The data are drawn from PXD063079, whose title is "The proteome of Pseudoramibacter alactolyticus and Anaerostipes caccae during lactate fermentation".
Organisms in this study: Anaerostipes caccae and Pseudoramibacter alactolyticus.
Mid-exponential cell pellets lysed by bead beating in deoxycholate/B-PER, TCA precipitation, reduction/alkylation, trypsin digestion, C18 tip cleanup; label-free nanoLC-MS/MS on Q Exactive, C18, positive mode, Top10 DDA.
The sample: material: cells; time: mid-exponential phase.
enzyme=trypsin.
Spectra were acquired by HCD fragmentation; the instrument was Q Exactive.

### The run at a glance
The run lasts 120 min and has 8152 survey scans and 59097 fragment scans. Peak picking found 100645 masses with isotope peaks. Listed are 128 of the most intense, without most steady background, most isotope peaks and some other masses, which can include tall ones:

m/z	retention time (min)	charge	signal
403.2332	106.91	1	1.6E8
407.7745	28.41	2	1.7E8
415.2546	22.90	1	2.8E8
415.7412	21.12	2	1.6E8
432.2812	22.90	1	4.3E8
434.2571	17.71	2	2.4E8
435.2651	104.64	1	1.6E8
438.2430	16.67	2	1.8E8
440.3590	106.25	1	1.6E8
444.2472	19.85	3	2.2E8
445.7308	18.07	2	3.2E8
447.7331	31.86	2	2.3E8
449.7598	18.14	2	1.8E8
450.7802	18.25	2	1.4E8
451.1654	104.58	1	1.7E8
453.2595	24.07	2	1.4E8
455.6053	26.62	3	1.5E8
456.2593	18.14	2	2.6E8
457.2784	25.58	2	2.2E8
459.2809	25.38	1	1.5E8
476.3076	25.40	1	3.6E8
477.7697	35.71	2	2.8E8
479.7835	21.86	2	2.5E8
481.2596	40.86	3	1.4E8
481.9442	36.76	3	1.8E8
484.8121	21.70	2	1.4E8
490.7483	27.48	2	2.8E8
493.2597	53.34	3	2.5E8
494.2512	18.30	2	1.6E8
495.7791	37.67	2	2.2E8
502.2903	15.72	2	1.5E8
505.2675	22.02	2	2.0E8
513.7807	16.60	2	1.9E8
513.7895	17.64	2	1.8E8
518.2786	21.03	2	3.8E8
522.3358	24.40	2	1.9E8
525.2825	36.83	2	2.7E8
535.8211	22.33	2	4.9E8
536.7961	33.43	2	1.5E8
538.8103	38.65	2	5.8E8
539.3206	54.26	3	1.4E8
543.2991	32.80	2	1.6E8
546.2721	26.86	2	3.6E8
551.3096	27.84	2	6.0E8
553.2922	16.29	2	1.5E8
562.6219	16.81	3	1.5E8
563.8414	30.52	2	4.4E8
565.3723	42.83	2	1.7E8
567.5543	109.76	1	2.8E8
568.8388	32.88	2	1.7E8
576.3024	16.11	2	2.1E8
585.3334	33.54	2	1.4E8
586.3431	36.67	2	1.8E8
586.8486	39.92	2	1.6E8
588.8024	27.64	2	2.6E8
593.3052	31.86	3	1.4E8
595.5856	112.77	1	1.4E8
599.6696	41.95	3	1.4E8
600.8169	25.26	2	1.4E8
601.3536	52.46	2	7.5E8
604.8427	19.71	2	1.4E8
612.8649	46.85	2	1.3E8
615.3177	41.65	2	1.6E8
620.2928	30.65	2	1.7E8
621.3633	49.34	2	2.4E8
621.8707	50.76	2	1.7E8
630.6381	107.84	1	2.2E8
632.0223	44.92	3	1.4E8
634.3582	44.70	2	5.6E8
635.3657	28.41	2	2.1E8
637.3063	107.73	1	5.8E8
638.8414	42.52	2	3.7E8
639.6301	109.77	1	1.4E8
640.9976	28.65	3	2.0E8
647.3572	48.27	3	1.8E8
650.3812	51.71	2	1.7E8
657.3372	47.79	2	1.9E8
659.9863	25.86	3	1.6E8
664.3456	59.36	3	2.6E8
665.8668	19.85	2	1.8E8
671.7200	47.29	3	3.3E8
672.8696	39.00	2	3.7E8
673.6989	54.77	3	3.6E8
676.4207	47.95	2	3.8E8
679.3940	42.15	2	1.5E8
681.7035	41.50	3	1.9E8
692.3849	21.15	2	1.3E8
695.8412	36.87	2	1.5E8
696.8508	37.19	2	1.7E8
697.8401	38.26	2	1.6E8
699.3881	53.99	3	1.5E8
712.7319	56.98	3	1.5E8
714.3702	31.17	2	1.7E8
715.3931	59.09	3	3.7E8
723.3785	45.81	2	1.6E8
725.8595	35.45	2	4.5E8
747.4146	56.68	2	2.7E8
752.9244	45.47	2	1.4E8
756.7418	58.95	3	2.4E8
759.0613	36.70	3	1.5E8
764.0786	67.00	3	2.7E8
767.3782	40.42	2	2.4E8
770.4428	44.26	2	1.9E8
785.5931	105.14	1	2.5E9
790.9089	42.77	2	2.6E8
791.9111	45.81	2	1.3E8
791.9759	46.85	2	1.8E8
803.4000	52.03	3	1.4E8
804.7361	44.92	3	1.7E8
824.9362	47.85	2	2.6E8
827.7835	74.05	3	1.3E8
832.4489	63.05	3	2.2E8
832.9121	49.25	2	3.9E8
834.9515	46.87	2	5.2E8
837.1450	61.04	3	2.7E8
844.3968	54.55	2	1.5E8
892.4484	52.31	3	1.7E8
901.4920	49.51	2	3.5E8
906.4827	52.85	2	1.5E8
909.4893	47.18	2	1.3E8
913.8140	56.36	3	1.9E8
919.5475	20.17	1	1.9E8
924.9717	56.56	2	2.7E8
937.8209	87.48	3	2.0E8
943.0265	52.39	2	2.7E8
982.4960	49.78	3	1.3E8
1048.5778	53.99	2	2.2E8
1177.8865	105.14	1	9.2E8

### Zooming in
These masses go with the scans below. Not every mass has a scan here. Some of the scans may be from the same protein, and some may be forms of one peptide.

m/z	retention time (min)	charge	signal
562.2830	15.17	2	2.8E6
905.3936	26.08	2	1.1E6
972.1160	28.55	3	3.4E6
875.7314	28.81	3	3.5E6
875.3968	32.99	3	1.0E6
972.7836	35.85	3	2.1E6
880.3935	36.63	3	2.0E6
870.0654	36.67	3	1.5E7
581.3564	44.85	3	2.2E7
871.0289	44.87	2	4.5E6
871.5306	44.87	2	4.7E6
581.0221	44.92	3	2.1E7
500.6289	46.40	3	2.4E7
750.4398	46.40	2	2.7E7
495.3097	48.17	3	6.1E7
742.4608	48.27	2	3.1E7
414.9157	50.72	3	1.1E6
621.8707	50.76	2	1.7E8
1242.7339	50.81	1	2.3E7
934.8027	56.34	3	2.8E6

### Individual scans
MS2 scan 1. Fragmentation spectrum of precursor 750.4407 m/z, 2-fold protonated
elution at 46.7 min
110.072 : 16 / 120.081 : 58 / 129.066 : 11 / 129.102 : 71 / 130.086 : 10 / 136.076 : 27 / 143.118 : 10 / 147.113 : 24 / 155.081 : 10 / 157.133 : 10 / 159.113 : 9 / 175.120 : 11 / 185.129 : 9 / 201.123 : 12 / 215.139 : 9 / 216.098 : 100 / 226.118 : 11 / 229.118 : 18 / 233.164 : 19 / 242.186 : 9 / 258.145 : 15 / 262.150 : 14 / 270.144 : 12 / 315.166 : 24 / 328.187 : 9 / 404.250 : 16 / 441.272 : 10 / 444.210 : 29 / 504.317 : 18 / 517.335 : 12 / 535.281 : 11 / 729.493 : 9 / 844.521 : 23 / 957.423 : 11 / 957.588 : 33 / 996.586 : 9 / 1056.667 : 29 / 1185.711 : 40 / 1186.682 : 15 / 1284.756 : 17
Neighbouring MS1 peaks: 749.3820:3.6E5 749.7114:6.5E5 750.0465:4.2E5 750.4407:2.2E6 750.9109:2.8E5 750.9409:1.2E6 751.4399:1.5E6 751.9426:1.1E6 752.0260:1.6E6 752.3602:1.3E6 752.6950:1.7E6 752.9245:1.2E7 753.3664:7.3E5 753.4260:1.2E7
Candidates: {"TNVEVLDIVLKEK": "confident, 99%"}
Annotation: 147.11 is y(1); 404.25 is y(3); 517.34 is y(4); 729.49 is y(6); 844.52 is y(7); 1056.67 is y(9); 1185.71 is y(10); 216.10 is b(2); 315.17 is b(3); 444.21 is b(4); 129.10 is y(1)-H2O; 130.09 is y(1)-NH3; 258.15 is y(2)-H2O; 201.12 is int. VE-CO; 229.12 is int. VE; 242.19 is int. LK; 328.19 is int. VEV; 441.27 is int. VEVL

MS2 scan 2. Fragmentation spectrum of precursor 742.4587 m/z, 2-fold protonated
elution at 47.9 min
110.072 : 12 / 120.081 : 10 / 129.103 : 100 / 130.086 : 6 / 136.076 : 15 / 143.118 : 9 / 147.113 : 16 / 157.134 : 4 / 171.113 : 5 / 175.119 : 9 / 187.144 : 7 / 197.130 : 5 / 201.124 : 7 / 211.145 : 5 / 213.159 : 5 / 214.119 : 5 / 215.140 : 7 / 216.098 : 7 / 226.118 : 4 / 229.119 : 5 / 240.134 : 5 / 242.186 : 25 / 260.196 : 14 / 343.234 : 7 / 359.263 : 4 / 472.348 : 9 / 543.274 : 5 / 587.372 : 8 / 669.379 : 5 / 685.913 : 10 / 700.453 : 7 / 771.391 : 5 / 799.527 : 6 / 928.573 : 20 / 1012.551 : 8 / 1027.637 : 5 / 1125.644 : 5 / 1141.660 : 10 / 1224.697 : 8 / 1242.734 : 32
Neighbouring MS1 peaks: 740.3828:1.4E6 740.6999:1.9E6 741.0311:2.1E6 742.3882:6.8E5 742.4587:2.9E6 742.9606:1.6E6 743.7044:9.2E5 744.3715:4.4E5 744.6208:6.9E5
Candidates: {"LKTNVEVLDIVLK": "confident, 99%"}
Annotation: 147.11 is y(1); 260.20 is y(2); 359.26 is y(3); 472.35 is y(4); 587.37 is y(5); 700.45 is y(6); 799.53 is y(7); 928.57 is y(8); 1027.64 is y(9); 1141.66 is y(10); 1242.73 is y(11); 685.91 is y(12) 2+; 242.19 is b(2); 343.23 is b(3); 1012.55 is b(9); 1125.64 is b(10); 1224.70 is b(11); 129.10 is y(1)-H2O; 130.09 is y(1)-NH3; 201.12 is int. VE-CO; 213.16 is int. VL; 214.12 is int. NV; 216.10 is int. TN; 229.12 is int. VE

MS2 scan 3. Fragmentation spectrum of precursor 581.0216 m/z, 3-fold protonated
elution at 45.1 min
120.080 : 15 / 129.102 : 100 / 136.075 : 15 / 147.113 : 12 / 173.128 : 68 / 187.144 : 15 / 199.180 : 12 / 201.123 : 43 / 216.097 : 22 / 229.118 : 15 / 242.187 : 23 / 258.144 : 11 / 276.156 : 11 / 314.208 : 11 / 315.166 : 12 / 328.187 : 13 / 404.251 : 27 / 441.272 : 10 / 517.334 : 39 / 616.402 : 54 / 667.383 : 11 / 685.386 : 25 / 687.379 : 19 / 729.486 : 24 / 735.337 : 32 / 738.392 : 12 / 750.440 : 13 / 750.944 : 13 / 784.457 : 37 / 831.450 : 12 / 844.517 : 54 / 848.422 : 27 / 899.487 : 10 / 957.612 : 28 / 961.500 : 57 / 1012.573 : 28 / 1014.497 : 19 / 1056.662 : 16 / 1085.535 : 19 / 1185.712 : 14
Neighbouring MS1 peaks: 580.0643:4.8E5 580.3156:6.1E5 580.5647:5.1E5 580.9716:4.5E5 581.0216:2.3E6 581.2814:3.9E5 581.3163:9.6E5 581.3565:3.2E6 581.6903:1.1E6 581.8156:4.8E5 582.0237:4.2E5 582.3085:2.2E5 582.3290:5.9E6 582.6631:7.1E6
Against scan 1, this peptide measures about 241.18 Da heavier. The peaks in common include that scan's y(1), y(3), y(4), y(6), y(7), y(9) and y(10). Shifted by that mass: scan 1's b(4) to 685.39 (b(6) here).
Candidates: {"LKTNVEVLDIVLKEK": "confident, 99%"}
Annotation: 147.11 is y(1); 276.16 is y(2); 404.25 is y(3); 517.33 is y(4); 616.40 is y(5); 729.49 is y(6); 844.52 is y(7); 1056.66 is y(9); 1185.71 is y(10); 750.44 is y(13) 2+; 242.19 is b(2); 685.39 is b(6); 784.46 is b(7); 1012.57 is b(9); 129.10 is y(1)-H2O; 258.14 is y(2)-H2O; 667.38 is b(6)-H2O; 201.12 is int. VE-CO; 216.10 is int. TN; 229.12 is int. VE; 315.17 is int. TNV; 328.19 is int. VEV; 441.27 is int. VEVL; 750.94 is y(13) 2+ isotope

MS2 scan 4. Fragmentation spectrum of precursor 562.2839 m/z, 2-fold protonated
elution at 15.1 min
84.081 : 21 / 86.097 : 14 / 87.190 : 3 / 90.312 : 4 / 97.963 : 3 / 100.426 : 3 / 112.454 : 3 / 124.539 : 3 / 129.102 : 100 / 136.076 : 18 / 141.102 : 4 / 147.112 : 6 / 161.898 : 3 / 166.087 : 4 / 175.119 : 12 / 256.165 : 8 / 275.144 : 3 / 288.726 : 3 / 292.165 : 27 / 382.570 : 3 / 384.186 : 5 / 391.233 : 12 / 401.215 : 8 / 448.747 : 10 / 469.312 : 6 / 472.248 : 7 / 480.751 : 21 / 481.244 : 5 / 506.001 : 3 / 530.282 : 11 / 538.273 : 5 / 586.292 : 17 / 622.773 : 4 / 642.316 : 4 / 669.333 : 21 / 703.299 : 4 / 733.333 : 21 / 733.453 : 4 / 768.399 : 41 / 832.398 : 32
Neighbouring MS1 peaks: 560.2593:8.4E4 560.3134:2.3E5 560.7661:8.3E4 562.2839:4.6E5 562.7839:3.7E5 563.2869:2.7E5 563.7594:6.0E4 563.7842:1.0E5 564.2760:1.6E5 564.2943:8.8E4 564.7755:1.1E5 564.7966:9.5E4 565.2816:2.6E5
Candidates: {"YKVM[Oxidation]NAPER": "confident, 99%"}
Annotation: 175.12 is y(1); 401.22 is y(3); 472.25 is y(4); 586.29 is y(5); 733.33 is y(6); 832.40 is y(7); 480.75 is y(8) 2+; 292.17 is b(2); 391.23 is b(3); 538.27 is b(4); 384.19 is y(3)-NH3; 669.33 is y(6)-CH4SO; 768.40 is y(7)-CH4SO; 448.75 is y(8)-CH4SO 2+; 530.28 is precursor-CH4SO 2+; 84.08 is K-NH3 immonium; 136.08 is Y immonium

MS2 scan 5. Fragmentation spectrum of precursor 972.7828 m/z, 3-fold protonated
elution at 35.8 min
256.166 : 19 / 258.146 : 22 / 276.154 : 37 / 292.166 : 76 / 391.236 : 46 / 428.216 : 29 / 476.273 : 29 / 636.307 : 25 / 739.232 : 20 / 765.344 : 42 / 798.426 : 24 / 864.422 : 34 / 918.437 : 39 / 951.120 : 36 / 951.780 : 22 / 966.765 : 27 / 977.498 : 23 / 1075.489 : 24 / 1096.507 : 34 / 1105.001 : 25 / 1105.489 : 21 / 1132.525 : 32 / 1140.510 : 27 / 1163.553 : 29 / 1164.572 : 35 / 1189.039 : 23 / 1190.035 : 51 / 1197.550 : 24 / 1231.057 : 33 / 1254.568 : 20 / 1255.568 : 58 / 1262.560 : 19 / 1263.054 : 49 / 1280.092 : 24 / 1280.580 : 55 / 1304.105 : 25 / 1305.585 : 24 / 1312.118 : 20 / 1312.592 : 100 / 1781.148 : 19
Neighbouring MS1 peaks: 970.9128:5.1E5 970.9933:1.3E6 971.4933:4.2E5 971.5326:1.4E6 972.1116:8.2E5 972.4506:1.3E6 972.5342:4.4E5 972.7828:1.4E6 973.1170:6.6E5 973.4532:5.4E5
Candidates: {"YKVM[Oxidation]NAPERMEEEQGEIVEC[Carbamidomethyl]SIEK selected as M+2": "leaning, 75%", "YKVM[Oxidation]N[Deamidated]APERMEEEQGEIVEC[Carbamidomethyl]SIEK selected as M+1": "doubtful, 15%"}
Either deamidation, or the instrument picked a heavier isotope.
Annotation (best match): 276.15 is y(2); 476.27 is y(4); 636.31 is y(5); 765.34 is y(6); 864.42 is y(7); 977.50 is y(8); 1163.55 is y(10); 1096.51 is y(18) 2+; 1189.04 is y(20) 2+; 1262.56 is y(21) 2+; 292.17 is b(2); 391.24 is b(3); 1075.49 is b(18) 2+; 258.15 is y(2)-H2O; 1254.57 is b(21)-H2O 2+; 428.22 is int. QGEI; 1263.05 is y(21) 2+ isotope

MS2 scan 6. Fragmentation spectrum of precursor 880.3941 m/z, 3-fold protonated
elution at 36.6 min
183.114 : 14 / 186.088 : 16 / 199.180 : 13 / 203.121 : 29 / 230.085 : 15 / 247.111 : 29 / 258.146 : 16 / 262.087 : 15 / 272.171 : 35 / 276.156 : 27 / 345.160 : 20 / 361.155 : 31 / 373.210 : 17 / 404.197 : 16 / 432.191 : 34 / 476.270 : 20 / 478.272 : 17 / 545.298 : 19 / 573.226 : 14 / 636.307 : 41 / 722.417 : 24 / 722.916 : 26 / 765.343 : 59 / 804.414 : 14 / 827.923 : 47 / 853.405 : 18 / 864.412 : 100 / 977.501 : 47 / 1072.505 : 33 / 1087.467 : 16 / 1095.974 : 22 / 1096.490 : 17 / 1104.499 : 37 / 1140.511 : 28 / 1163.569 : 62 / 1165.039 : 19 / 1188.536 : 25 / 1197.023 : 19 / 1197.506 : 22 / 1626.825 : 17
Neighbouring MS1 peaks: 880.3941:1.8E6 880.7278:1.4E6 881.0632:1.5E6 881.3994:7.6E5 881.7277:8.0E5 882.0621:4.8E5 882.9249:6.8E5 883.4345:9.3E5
Candidates: {"VM[Oxidation]NAPERM[Oxidation]EEEQGEIVEC[Carbamidomethyl]SIEK": "fairly confident, 90%"}
Annotation: 276.16 is y(2); 476.27 is y(4); 636.31 is y(5); 765.34 is y(6); 864.41 is y(7); 977.50 is y(8); 1163.57 is y(10); 1104.50 is y(18) 2+; 1197.02 is y(20) 2+; 247.11 is b(2); 361.16 is b(3); 432.19 is b(4); 258.15 is y(2)-H2O; 1095.97 is y(18)-NH3 2+; 1165.04 is y(20)-CH4SO 2+; 1188.54 is y(20)-NH3 2+; 183.11 is b(2)-CH4SO; 404.20 is a(4); 186.09 is int. NA; 262.09 is int. M[Oxidation]N

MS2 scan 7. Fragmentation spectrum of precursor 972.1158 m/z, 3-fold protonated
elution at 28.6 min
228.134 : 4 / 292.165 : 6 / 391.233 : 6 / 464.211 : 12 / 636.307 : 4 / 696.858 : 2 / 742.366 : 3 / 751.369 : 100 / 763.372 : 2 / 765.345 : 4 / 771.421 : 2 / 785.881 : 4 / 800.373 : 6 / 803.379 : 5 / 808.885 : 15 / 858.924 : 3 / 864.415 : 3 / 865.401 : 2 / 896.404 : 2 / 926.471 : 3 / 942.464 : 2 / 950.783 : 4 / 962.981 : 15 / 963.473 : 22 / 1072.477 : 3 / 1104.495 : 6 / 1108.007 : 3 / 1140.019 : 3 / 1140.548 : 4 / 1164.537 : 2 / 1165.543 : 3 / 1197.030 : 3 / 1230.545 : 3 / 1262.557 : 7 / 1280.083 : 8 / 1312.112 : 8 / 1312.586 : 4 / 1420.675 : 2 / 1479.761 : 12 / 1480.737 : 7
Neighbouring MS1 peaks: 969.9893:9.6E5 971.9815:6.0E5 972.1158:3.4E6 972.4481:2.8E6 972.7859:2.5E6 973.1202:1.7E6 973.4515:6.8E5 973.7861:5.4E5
Compared with scan 6, this peptide measures about 275.17 Da heavier. Recurring here: scan 6's y(6), y(7), y(18) 2+ and y(20) 2+.
Candidates: {"YKVMNAPERM[Oxidation]EEEQGEIVEC[Carbamidomethyl]SIEK": "fairly confident, 90%"}
Annotation: 765.35 is y(6); 864.42 is y(7); 1420.68 is y(12); 1104.50 is y(18) 2+; 1197.03 is y(20) 2+; 1262.56 is y(21) 2+; 292.17 is b(2); 391.23 is b(3); 1140.02 is b(19) 2+; 950.78 is precursor-CH4SO 3+

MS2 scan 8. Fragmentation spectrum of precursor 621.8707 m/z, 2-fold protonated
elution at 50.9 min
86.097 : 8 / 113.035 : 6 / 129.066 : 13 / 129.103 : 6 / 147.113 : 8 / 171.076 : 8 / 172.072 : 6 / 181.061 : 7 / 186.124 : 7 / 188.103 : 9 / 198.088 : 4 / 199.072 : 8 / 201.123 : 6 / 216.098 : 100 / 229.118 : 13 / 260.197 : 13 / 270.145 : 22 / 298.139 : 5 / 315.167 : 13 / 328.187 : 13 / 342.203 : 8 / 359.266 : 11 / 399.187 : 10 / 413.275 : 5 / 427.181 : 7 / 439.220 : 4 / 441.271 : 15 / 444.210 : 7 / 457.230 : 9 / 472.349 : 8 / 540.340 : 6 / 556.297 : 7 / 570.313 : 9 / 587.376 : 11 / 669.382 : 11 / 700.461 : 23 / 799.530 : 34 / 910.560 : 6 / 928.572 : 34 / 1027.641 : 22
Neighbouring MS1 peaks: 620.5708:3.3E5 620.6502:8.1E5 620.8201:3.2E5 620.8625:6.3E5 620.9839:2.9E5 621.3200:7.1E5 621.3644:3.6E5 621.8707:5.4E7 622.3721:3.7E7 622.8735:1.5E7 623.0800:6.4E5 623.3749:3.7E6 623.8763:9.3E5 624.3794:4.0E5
Compared with scan 2, the neutral mass is about 241.18 Da lighter. The peaks in common include that scan's y(2), y(3), y(4), y(5), y(6), y(7), y(8) and y(9).
Candidates: {"TNVEVLDIVLK": "confident, 99%"}
Annotation: 147.11 is y(1); 260.20 is y(2); 359.27 is y(3); 472.35 is y(4); 587.38 is y(5); 700.46 is y(6); 799.53 is y(7); 928.57 is y(8); 1027.64 is y(9); 216.10 is b(2); 315.17 is b(3); 444.21 is b(4); 129.10 is y(1)-H2O; 910.56 is y(8)-H2O; 198.09 is b(2)-H2O; 199.07 is b(2)-NH3; 298.14 is b(3)-NH3; 427.18 is b(4)-NH3; 188.10 is a(2); 201.12 is int. VE-CO; 229.12 is int. VE; 328.19 is int. VEV; 342.20 is int. EVL; 441.27 is int. VEVL; 457.23 is int. EVLD; 86.10 is L/I immonium

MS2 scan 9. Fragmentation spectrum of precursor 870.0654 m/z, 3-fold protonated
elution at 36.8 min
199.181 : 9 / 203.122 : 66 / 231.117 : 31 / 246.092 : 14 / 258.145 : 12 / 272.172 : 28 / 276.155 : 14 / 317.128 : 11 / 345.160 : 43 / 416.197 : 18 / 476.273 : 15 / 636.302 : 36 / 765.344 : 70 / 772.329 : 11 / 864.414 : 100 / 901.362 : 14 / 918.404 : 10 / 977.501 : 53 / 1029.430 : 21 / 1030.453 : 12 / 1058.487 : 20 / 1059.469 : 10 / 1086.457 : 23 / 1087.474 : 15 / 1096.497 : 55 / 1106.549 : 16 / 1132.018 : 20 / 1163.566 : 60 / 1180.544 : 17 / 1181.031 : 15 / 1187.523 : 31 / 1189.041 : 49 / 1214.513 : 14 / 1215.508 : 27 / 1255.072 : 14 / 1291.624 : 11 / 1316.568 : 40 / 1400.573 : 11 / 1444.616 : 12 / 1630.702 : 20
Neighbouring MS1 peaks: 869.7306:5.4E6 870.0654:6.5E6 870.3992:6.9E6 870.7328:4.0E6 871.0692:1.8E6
Candidates: {"VMNAPERMEEEQGEIVEC[Carbamidomethyl]SIEK selected as M+1": "confident, 99%"}
Annotation: 276.16 is y(2); 476.27 is y(4); 636.30 is y(5); 765.34 is y(6); 864.41 is y(7); 977.50 is y(8); 1106.55 is y(9); 1163.57 is y(10); 1291.62 is y(11); 1096.50 is y(18) 2+; 1132.02 is y(19) 2+; 1189.04 is y(20) 2+; 231.12 is b(2); 345.16 is b(3); 416.20 is b(4); 1058.49 is b(9); 1187.52 is b(10); 1316.57 is b(11); 1444.62 is b(12); 1630.70 is b(14); 258.15 is y(2)-H2O; 203.12 is a(2); 246.09 is int. MN; 317.13 is int. MNA; 772.33 is int. PERMEE

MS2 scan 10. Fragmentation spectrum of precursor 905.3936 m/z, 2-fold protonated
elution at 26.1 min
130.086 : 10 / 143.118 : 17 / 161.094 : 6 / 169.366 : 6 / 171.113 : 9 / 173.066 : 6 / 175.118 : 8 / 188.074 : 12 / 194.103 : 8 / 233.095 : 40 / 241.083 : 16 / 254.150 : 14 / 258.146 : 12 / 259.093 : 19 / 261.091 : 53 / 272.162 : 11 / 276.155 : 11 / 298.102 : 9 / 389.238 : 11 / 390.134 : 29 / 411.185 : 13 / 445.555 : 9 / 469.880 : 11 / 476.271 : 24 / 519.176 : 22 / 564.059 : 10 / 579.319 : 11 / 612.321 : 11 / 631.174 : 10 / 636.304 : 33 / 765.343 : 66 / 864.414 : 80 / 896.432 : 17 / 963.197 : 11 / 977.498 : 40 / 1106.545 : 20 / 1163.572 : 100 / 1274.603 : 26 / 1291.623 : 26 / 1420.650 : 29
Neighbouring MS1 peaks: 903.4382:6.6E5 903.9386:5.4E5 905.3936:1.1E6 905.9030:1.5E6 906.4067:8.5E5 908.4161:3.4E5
Compared with scan 6, the neutral mass is about 829.39 Da lighter. The peaks in common include that scan's y(2), y(4), y(5), y(6), y(7), y(8) and y(10).
Candidates: {"MEEEQGEIVEC[Carbamidomethyl]SIEK": "fairly confident, 90%"}
Annotation: 276.16 is y(2); 389.24 is y(3); 476.27 is y(4); 636.30 is y(5); 765.34 is y(6); 864.41 is y(7); 977.50 is y(8); 1106.55 is y(9); 1163.57 is y(10); 1291.62 is y(11); 1420.65 is y(12); 261.09 is b(2); 390.13 is b(3); 519.18 is b(4); 130.09 is y(1)-NH3; 258.15 is y(2)-H2O; 1274.60 is y(11)-NH3; 233.10 is a(2); 241.08 is int. EE-H2O; 259.09 is int. EE

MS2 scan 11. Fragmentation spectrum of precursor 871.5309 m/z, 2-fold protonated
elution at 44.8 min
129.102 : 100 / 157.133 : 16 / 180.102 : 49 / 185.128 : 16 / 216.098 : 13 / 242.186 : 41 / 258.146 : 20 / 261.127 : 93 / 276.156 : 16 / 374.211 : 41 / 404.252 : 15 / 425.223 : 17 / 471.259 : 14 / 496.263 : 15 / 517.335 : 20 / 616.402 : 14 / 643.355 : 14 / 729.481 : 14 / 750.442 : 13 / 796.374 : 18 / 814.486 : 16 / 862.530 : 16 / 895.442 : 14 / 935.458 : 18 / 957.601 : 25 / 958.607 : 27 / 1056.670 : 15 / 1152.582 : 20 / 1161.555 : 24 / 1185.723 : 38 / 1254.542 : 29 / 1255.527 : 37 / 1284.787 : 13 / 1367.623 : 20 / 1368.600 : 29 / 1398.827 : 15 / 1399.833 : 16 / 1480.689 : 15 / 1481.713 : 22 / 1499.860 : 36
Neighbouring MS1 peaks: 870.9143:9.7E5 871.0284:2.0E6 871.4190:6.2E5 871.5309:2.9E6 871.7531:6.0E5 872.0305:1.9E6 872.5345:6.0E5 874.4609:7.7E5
Candidates: {"LKTNVEVLDIVLKEK selected as M+1": "confident, 99%"}
Annotation: 276.16 is y(2); 404.25 is y(3); 517.34 is y(4); 616.40 is y(5); 729.48 is y(6); 957.60 is y(8); 1056.67 is y(9); 1185.72 is y(10); 1284.79 is y(11); 1398.83 is y(12); 1499.86 is y(13); 750.44 is y(13) 2+; 814.49 is y(14) 2+; 242.19 is b(2); 129.10 is y(1)-H2O; 258.15 is y(2)-H2O; 958.61 is y(8) isotope; 1399.83 is y(12) isotope

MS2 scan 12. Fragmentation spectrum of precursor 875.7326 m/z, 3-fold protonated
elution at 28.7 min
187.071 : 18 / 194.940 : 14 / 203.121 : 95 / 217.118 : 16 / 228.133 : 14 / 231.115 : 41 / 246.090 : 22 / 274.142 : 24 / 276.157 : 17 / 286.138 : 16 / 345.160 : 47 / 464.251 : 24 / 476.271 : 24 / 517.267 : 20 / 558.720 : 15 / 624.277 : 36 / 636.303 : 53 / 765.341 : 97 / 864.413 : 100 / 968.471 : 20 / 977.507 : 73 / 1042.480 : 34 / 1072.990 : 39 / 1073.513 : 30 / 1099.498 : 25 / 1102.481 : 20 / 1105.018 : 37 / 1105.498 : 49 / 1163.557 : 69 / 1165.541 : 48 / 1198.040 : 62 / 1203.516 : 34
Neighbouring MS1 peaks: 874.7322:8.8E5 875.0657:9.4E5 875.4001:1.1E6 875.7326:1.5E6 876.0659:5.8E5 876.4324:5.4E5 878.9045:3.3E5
Candidates: {"VMNAPERM[Oxidation]EEEQGEIVEC[Carbamidomethyl]SIEK selected as M+2": "leaning, 80%", "VMNAP[Oxidation]ERMEEEQGEIVEC[Carbamidomethyl]SIEK selected as M+2": "doubtful, 5%"}
The site of the modification is ambiguous.
Annotation (best match): 276.16 is y(2); 476.27 is y(4); 636.30 is y(5); 765.34 is y(6); 864.41 is y(7); 977.51 is y(8); 1163.56 is y(10); 231.12 is b(2); 345.16 is b(3); 1203.52 is b(10); 624.28 is b(6)-H2O; 203.12 is a(2); 187.07 is int. GE; 246.09 is int. MN

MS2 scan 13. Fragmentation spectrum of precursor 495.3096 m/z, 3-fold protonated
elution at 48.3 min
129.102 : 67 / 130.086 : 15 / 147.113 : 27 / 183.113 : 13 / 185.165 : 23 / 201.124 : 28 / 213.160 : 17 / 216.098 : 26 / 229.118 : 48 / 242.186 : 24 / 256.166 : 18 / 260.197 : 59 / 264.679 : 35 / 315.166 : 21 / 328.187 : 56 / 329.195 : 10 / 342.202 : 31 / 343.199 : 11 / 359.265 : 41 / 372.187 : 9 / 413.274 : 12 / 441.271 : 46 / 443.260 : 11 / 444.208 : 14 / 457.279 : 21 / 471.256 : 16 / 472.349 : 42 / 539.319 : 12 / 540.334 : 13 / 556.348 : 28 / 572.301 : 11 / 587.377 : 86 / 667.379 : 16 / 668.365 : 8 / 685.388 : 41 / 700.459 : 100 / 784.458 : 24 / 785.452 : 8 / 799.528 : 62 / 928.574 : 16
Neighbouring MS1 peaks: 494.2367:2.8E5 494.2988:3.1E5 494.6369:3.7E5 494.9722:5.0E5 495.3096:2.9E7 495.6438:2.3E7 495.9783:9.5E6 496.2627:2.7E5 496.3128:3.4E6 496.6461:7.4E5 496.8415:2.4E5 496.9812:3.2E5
The same neutral mass as scan 2, at another charge and at about the same time. Shared peaks include that scan's y(1), y(2), y(3), y(4), y(5), y(6), y(7) and y(8).
Candidates: {"LKTNVEVLDIVLK": "confident, 99%"}
Annotation: 147.11 is y(1); 260.20 is y(2); 359.27 is y(3); 472.35 is y(4); 587.38 is y(5); 700.46 is y(6); 799.53 is y(7); 928.57 is y(8); 242.19 is b(2); 457.28 is b(4); 556.35 is b(5); 685.39 is b(6); 343.20 is b(6) 2+; 784.46 is b(7); 129.10 is y(1)-H2O; 130.09 is y(1)-NH3; 539.32 is b(5)-NH3; 667.38 is b(6)-H2O; 668.37 is b(6)-NH3; 185.17 is int. VL-CO; 201.12 is int. VE-CO; 213.16 is int. VL; 216.10 is int. TN; 229.12 is int. VE; 315.17 is int. TNV; 328.19 is int. VEV; 342.20 is int. EVL; 441.27 is int. VEVL; 443.26 is int. KTNV; 444.21 is int. TNVE

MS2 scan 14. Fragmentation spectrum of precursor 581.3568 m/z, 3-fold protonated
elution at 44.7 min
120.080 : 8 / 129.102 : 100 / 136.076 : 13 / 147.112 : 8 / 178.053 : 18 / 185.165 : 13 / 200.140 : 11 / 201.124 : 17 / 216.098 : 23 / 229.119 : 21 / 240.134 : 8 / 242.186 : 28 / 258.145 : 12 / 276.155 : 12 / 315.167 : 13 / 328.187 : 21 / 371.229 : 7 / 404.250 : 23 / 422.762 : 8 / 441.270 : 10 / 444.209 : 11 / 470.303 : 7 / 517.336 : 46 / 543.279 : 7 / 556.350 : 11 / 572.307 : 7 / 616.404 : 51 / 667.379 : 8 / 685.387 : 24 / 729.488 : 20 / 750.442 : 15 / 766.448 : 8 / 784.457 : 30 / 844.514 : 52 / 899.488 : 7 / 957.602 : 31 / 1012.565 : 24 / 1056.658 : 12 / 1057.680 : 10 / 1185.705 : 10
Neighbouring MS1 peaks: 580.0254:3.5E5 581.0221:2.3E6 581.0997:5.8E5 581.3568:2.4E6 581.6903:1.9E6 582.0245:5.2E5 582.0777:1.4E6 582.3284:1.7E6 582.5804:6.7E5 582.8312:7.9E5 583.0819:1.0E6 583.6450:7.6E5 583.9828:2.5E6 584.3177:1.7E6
Candidates: {"LKTNVEVLDIVLKEK selected as M+1": "confident, 99%"}
Annotation: 147.11 is y(1); 276.16 is y(2); 404.25 is y(3); 517.34 is y(4); 616.40 is y(5); 729.49 is y(6); 844.51 is y(7); 422.76 is y(7) 2+; 957.60 is y(8); 1056.66 is y(9); 1185.71 is y(10); 750.44 is y(13) 2+; 242.19 is b(2); 556.35 is b(5); 685.39 is b(6); 784.46 is b(7); 1012.57 is b(9); 129.10 is y(1)-H2O; 258.15 is y(2)-H2O; 470.30 is y(8)-H2O 2+; 667.38 is b(6)-H2O; 766.45 is b(7)-H2O; 201.12 is int. VE-CO; 216.10 is int. TN; 229.12 is int. VE; 315.17 is int. TNV; 328.19 is int. VEV; 371.23 is int. LKE; 441.27 is int. VEVL; 444.21 is int. TNVE

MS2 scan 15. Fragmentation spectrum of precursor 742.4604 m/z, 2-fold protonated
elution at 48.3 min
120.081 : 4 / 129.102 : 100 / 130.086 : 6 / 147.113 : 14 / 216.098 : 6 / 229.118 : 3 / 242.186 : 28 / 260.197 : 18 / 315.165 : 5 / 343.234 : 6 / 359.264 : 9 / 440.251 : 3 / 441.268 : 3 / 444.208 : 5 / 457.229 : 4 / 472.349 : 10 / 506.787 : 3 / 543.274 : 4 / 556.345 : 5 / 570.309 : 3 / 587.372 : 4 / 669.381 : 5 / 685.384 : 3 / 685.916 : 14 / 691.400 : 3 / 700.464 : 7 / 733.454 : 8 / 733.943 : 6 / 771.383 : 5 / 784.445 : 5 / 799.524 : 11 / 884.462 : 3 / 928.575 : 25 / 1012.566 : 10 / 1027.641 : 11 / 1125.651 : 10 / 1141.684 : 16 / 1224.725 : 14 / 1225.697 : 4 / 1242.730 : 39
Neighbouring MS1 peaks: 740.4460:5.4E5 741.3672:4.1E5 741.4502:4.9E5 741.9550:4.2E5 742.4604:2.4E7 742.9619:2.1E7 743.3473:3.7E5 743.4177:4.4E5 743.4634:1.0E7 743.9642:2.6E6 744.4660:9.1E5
Same neutral mass as scan 13, in a different charge state and at about the same time. Recurring here: that scan's y(1), y(2), y(3), y(4), y(5), y(6), y(7) and y(8).
Candidates: {"LKTNVEVLDIVLK": "confident, 99%"}
Annotation: 147.11 is y(1); 260.20 is y(2); 359.26 is y(3); 472.35 is y(4); 587.37 is y(5); 700.46 is y(6); 799.52 is y(7); 928.58 is y(8); 1027.64 is y(9); 1141.68 is y(10); 1242.73 is y(11); 685.92 is y(12) 2+; 242.19 is b(2); 343.23 is b(3); 556.35 is b(5); 685.38 is b(6); 1012.57 is b(9); 506.79 is b(9) 2+; 1125.65 is b(10); 1224.73 is b(11); 129.10 is y(1)-H2O; 130.09 is y(1)-NH3; 1225.70 is y(11)-NH3; 440.25 is b(4)-NH3; 733.45 is precursor-H2O 2+; 733.94 is precursor-NH3 2+; 216.10 is int. TN; 229.12 is int. VE; 315.17 is int. TNV; 441.27 is int. VEVL; 444.21 is int. TNVE; 457.23 is int. EVLD

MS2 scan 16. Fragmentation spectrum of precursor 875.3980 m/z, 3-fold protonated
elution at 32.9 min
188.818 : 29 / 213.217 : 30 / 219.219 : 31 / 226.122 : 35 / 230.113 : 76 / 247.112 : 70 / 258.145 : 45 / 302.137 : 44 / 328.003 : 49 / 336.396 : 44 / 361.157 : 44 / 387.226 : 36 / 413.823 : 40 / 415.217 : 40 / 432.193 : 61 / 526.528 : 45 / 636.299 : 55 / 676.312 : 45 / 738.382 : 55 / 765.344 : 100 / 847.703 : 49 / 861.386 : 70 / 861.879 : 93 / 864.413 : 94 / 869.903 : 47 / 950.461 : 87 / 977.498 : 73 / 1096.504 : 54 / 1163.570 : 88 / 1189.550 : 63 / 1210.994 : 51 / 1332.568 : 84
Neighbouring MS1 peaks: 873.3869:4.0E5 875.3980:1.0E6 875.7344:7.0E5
Candidates: {"VM[Oxidation]NAPERMEEEQGEIVEC[Carbamidomethyl]SIEK selected as M+1": "fairly confident, 90%"}
Annotation: 636.30 is y(5); 765.34 is y(6); 864.41 is y(7); 977.50 is y(8); 1163.57 is y(10); 1096.50 is y(18) 2+; 247.11 is b(2); 361.16 is b(3); 432.19 is b(4); 1332.57 is b(11); 258.15 is y(2)-H2O

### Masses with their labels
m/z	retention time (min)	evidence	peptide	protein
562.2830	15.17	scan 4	YKVM[Oxidation]NAPER	etfA
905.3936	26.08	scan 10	MEEEQGEIVEC[Carbamidomethyl]SIEK	etfA
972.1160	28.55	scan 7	YKVMNAPERM[Oxidation]EEEQGEIVEC[Carbamidomethyl]SIEK	etfA
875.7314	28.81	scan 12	VMNAPERM[Oxidation]EEEQGEIVEC[Carbamidomethyl]SIEK selected as M+2 (site uncertain)	etfA
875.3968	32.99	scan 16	VM[Oxidation]NAPERMEEEQGEIVEC[Carbamidomethyl]SIEK selected as M+1	etfA
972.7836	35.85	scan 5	YKVM[Oxidation]NAPERMEEEQGEIVEC[Carbamidomethyl]SIEK selected as M+2 (uncertain)	etfA
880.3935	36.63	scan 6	VM[Oxidation]NAPERM[Oxidation]EEEQGEIVEC[Carbamidomethyl]SIEK	etfA
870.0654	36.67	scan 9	VMNAPERMEEEQGEIVEC[Carbamidomethyl]SIEK selected as M+1	etfA
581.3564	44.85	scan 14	LKTNVEVLDIVLKEK selected as M+1	etfA
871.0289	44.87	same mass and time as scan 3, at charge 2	LKTNVEVLDIVLKEK	etfA
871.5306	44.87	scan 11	LKTNVEVLDIVLKEK selected as M+1	etfA
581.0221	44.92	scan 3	LKTNVEVLDIVLKEK	etfA
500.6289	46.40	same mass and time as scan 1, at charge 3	TNVEVLDIVLKEK	etfA
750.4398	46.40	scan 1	TNVEVLDIVLKEK	etfA
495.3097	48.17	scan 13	LKTNVEVLDIVLK	etfA
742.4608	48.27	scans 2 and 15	LKTNVEVLDIVLK	etfA
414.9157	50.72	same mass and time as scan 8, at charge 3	TNVEVLDIVLK	etfA
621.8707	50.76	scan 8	TNVEVLDIVLK	etfA
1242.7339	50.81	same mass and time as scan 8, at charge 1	TNVEVLDIVLK	etfA
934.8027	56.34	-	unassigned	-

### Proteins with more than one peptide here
- Scans 1, 2, 3, 4, 5, 6, 7, 8, 9, 10, 11, 12, 13, 14, 15 and 16: 8 peptides of Electron transfer flavoprotein FAD-binding domain protein (etfA, B0MCR0, Anaerostipes caccae). These scans cover residues 229-252 and 255-269 of its 397 residues.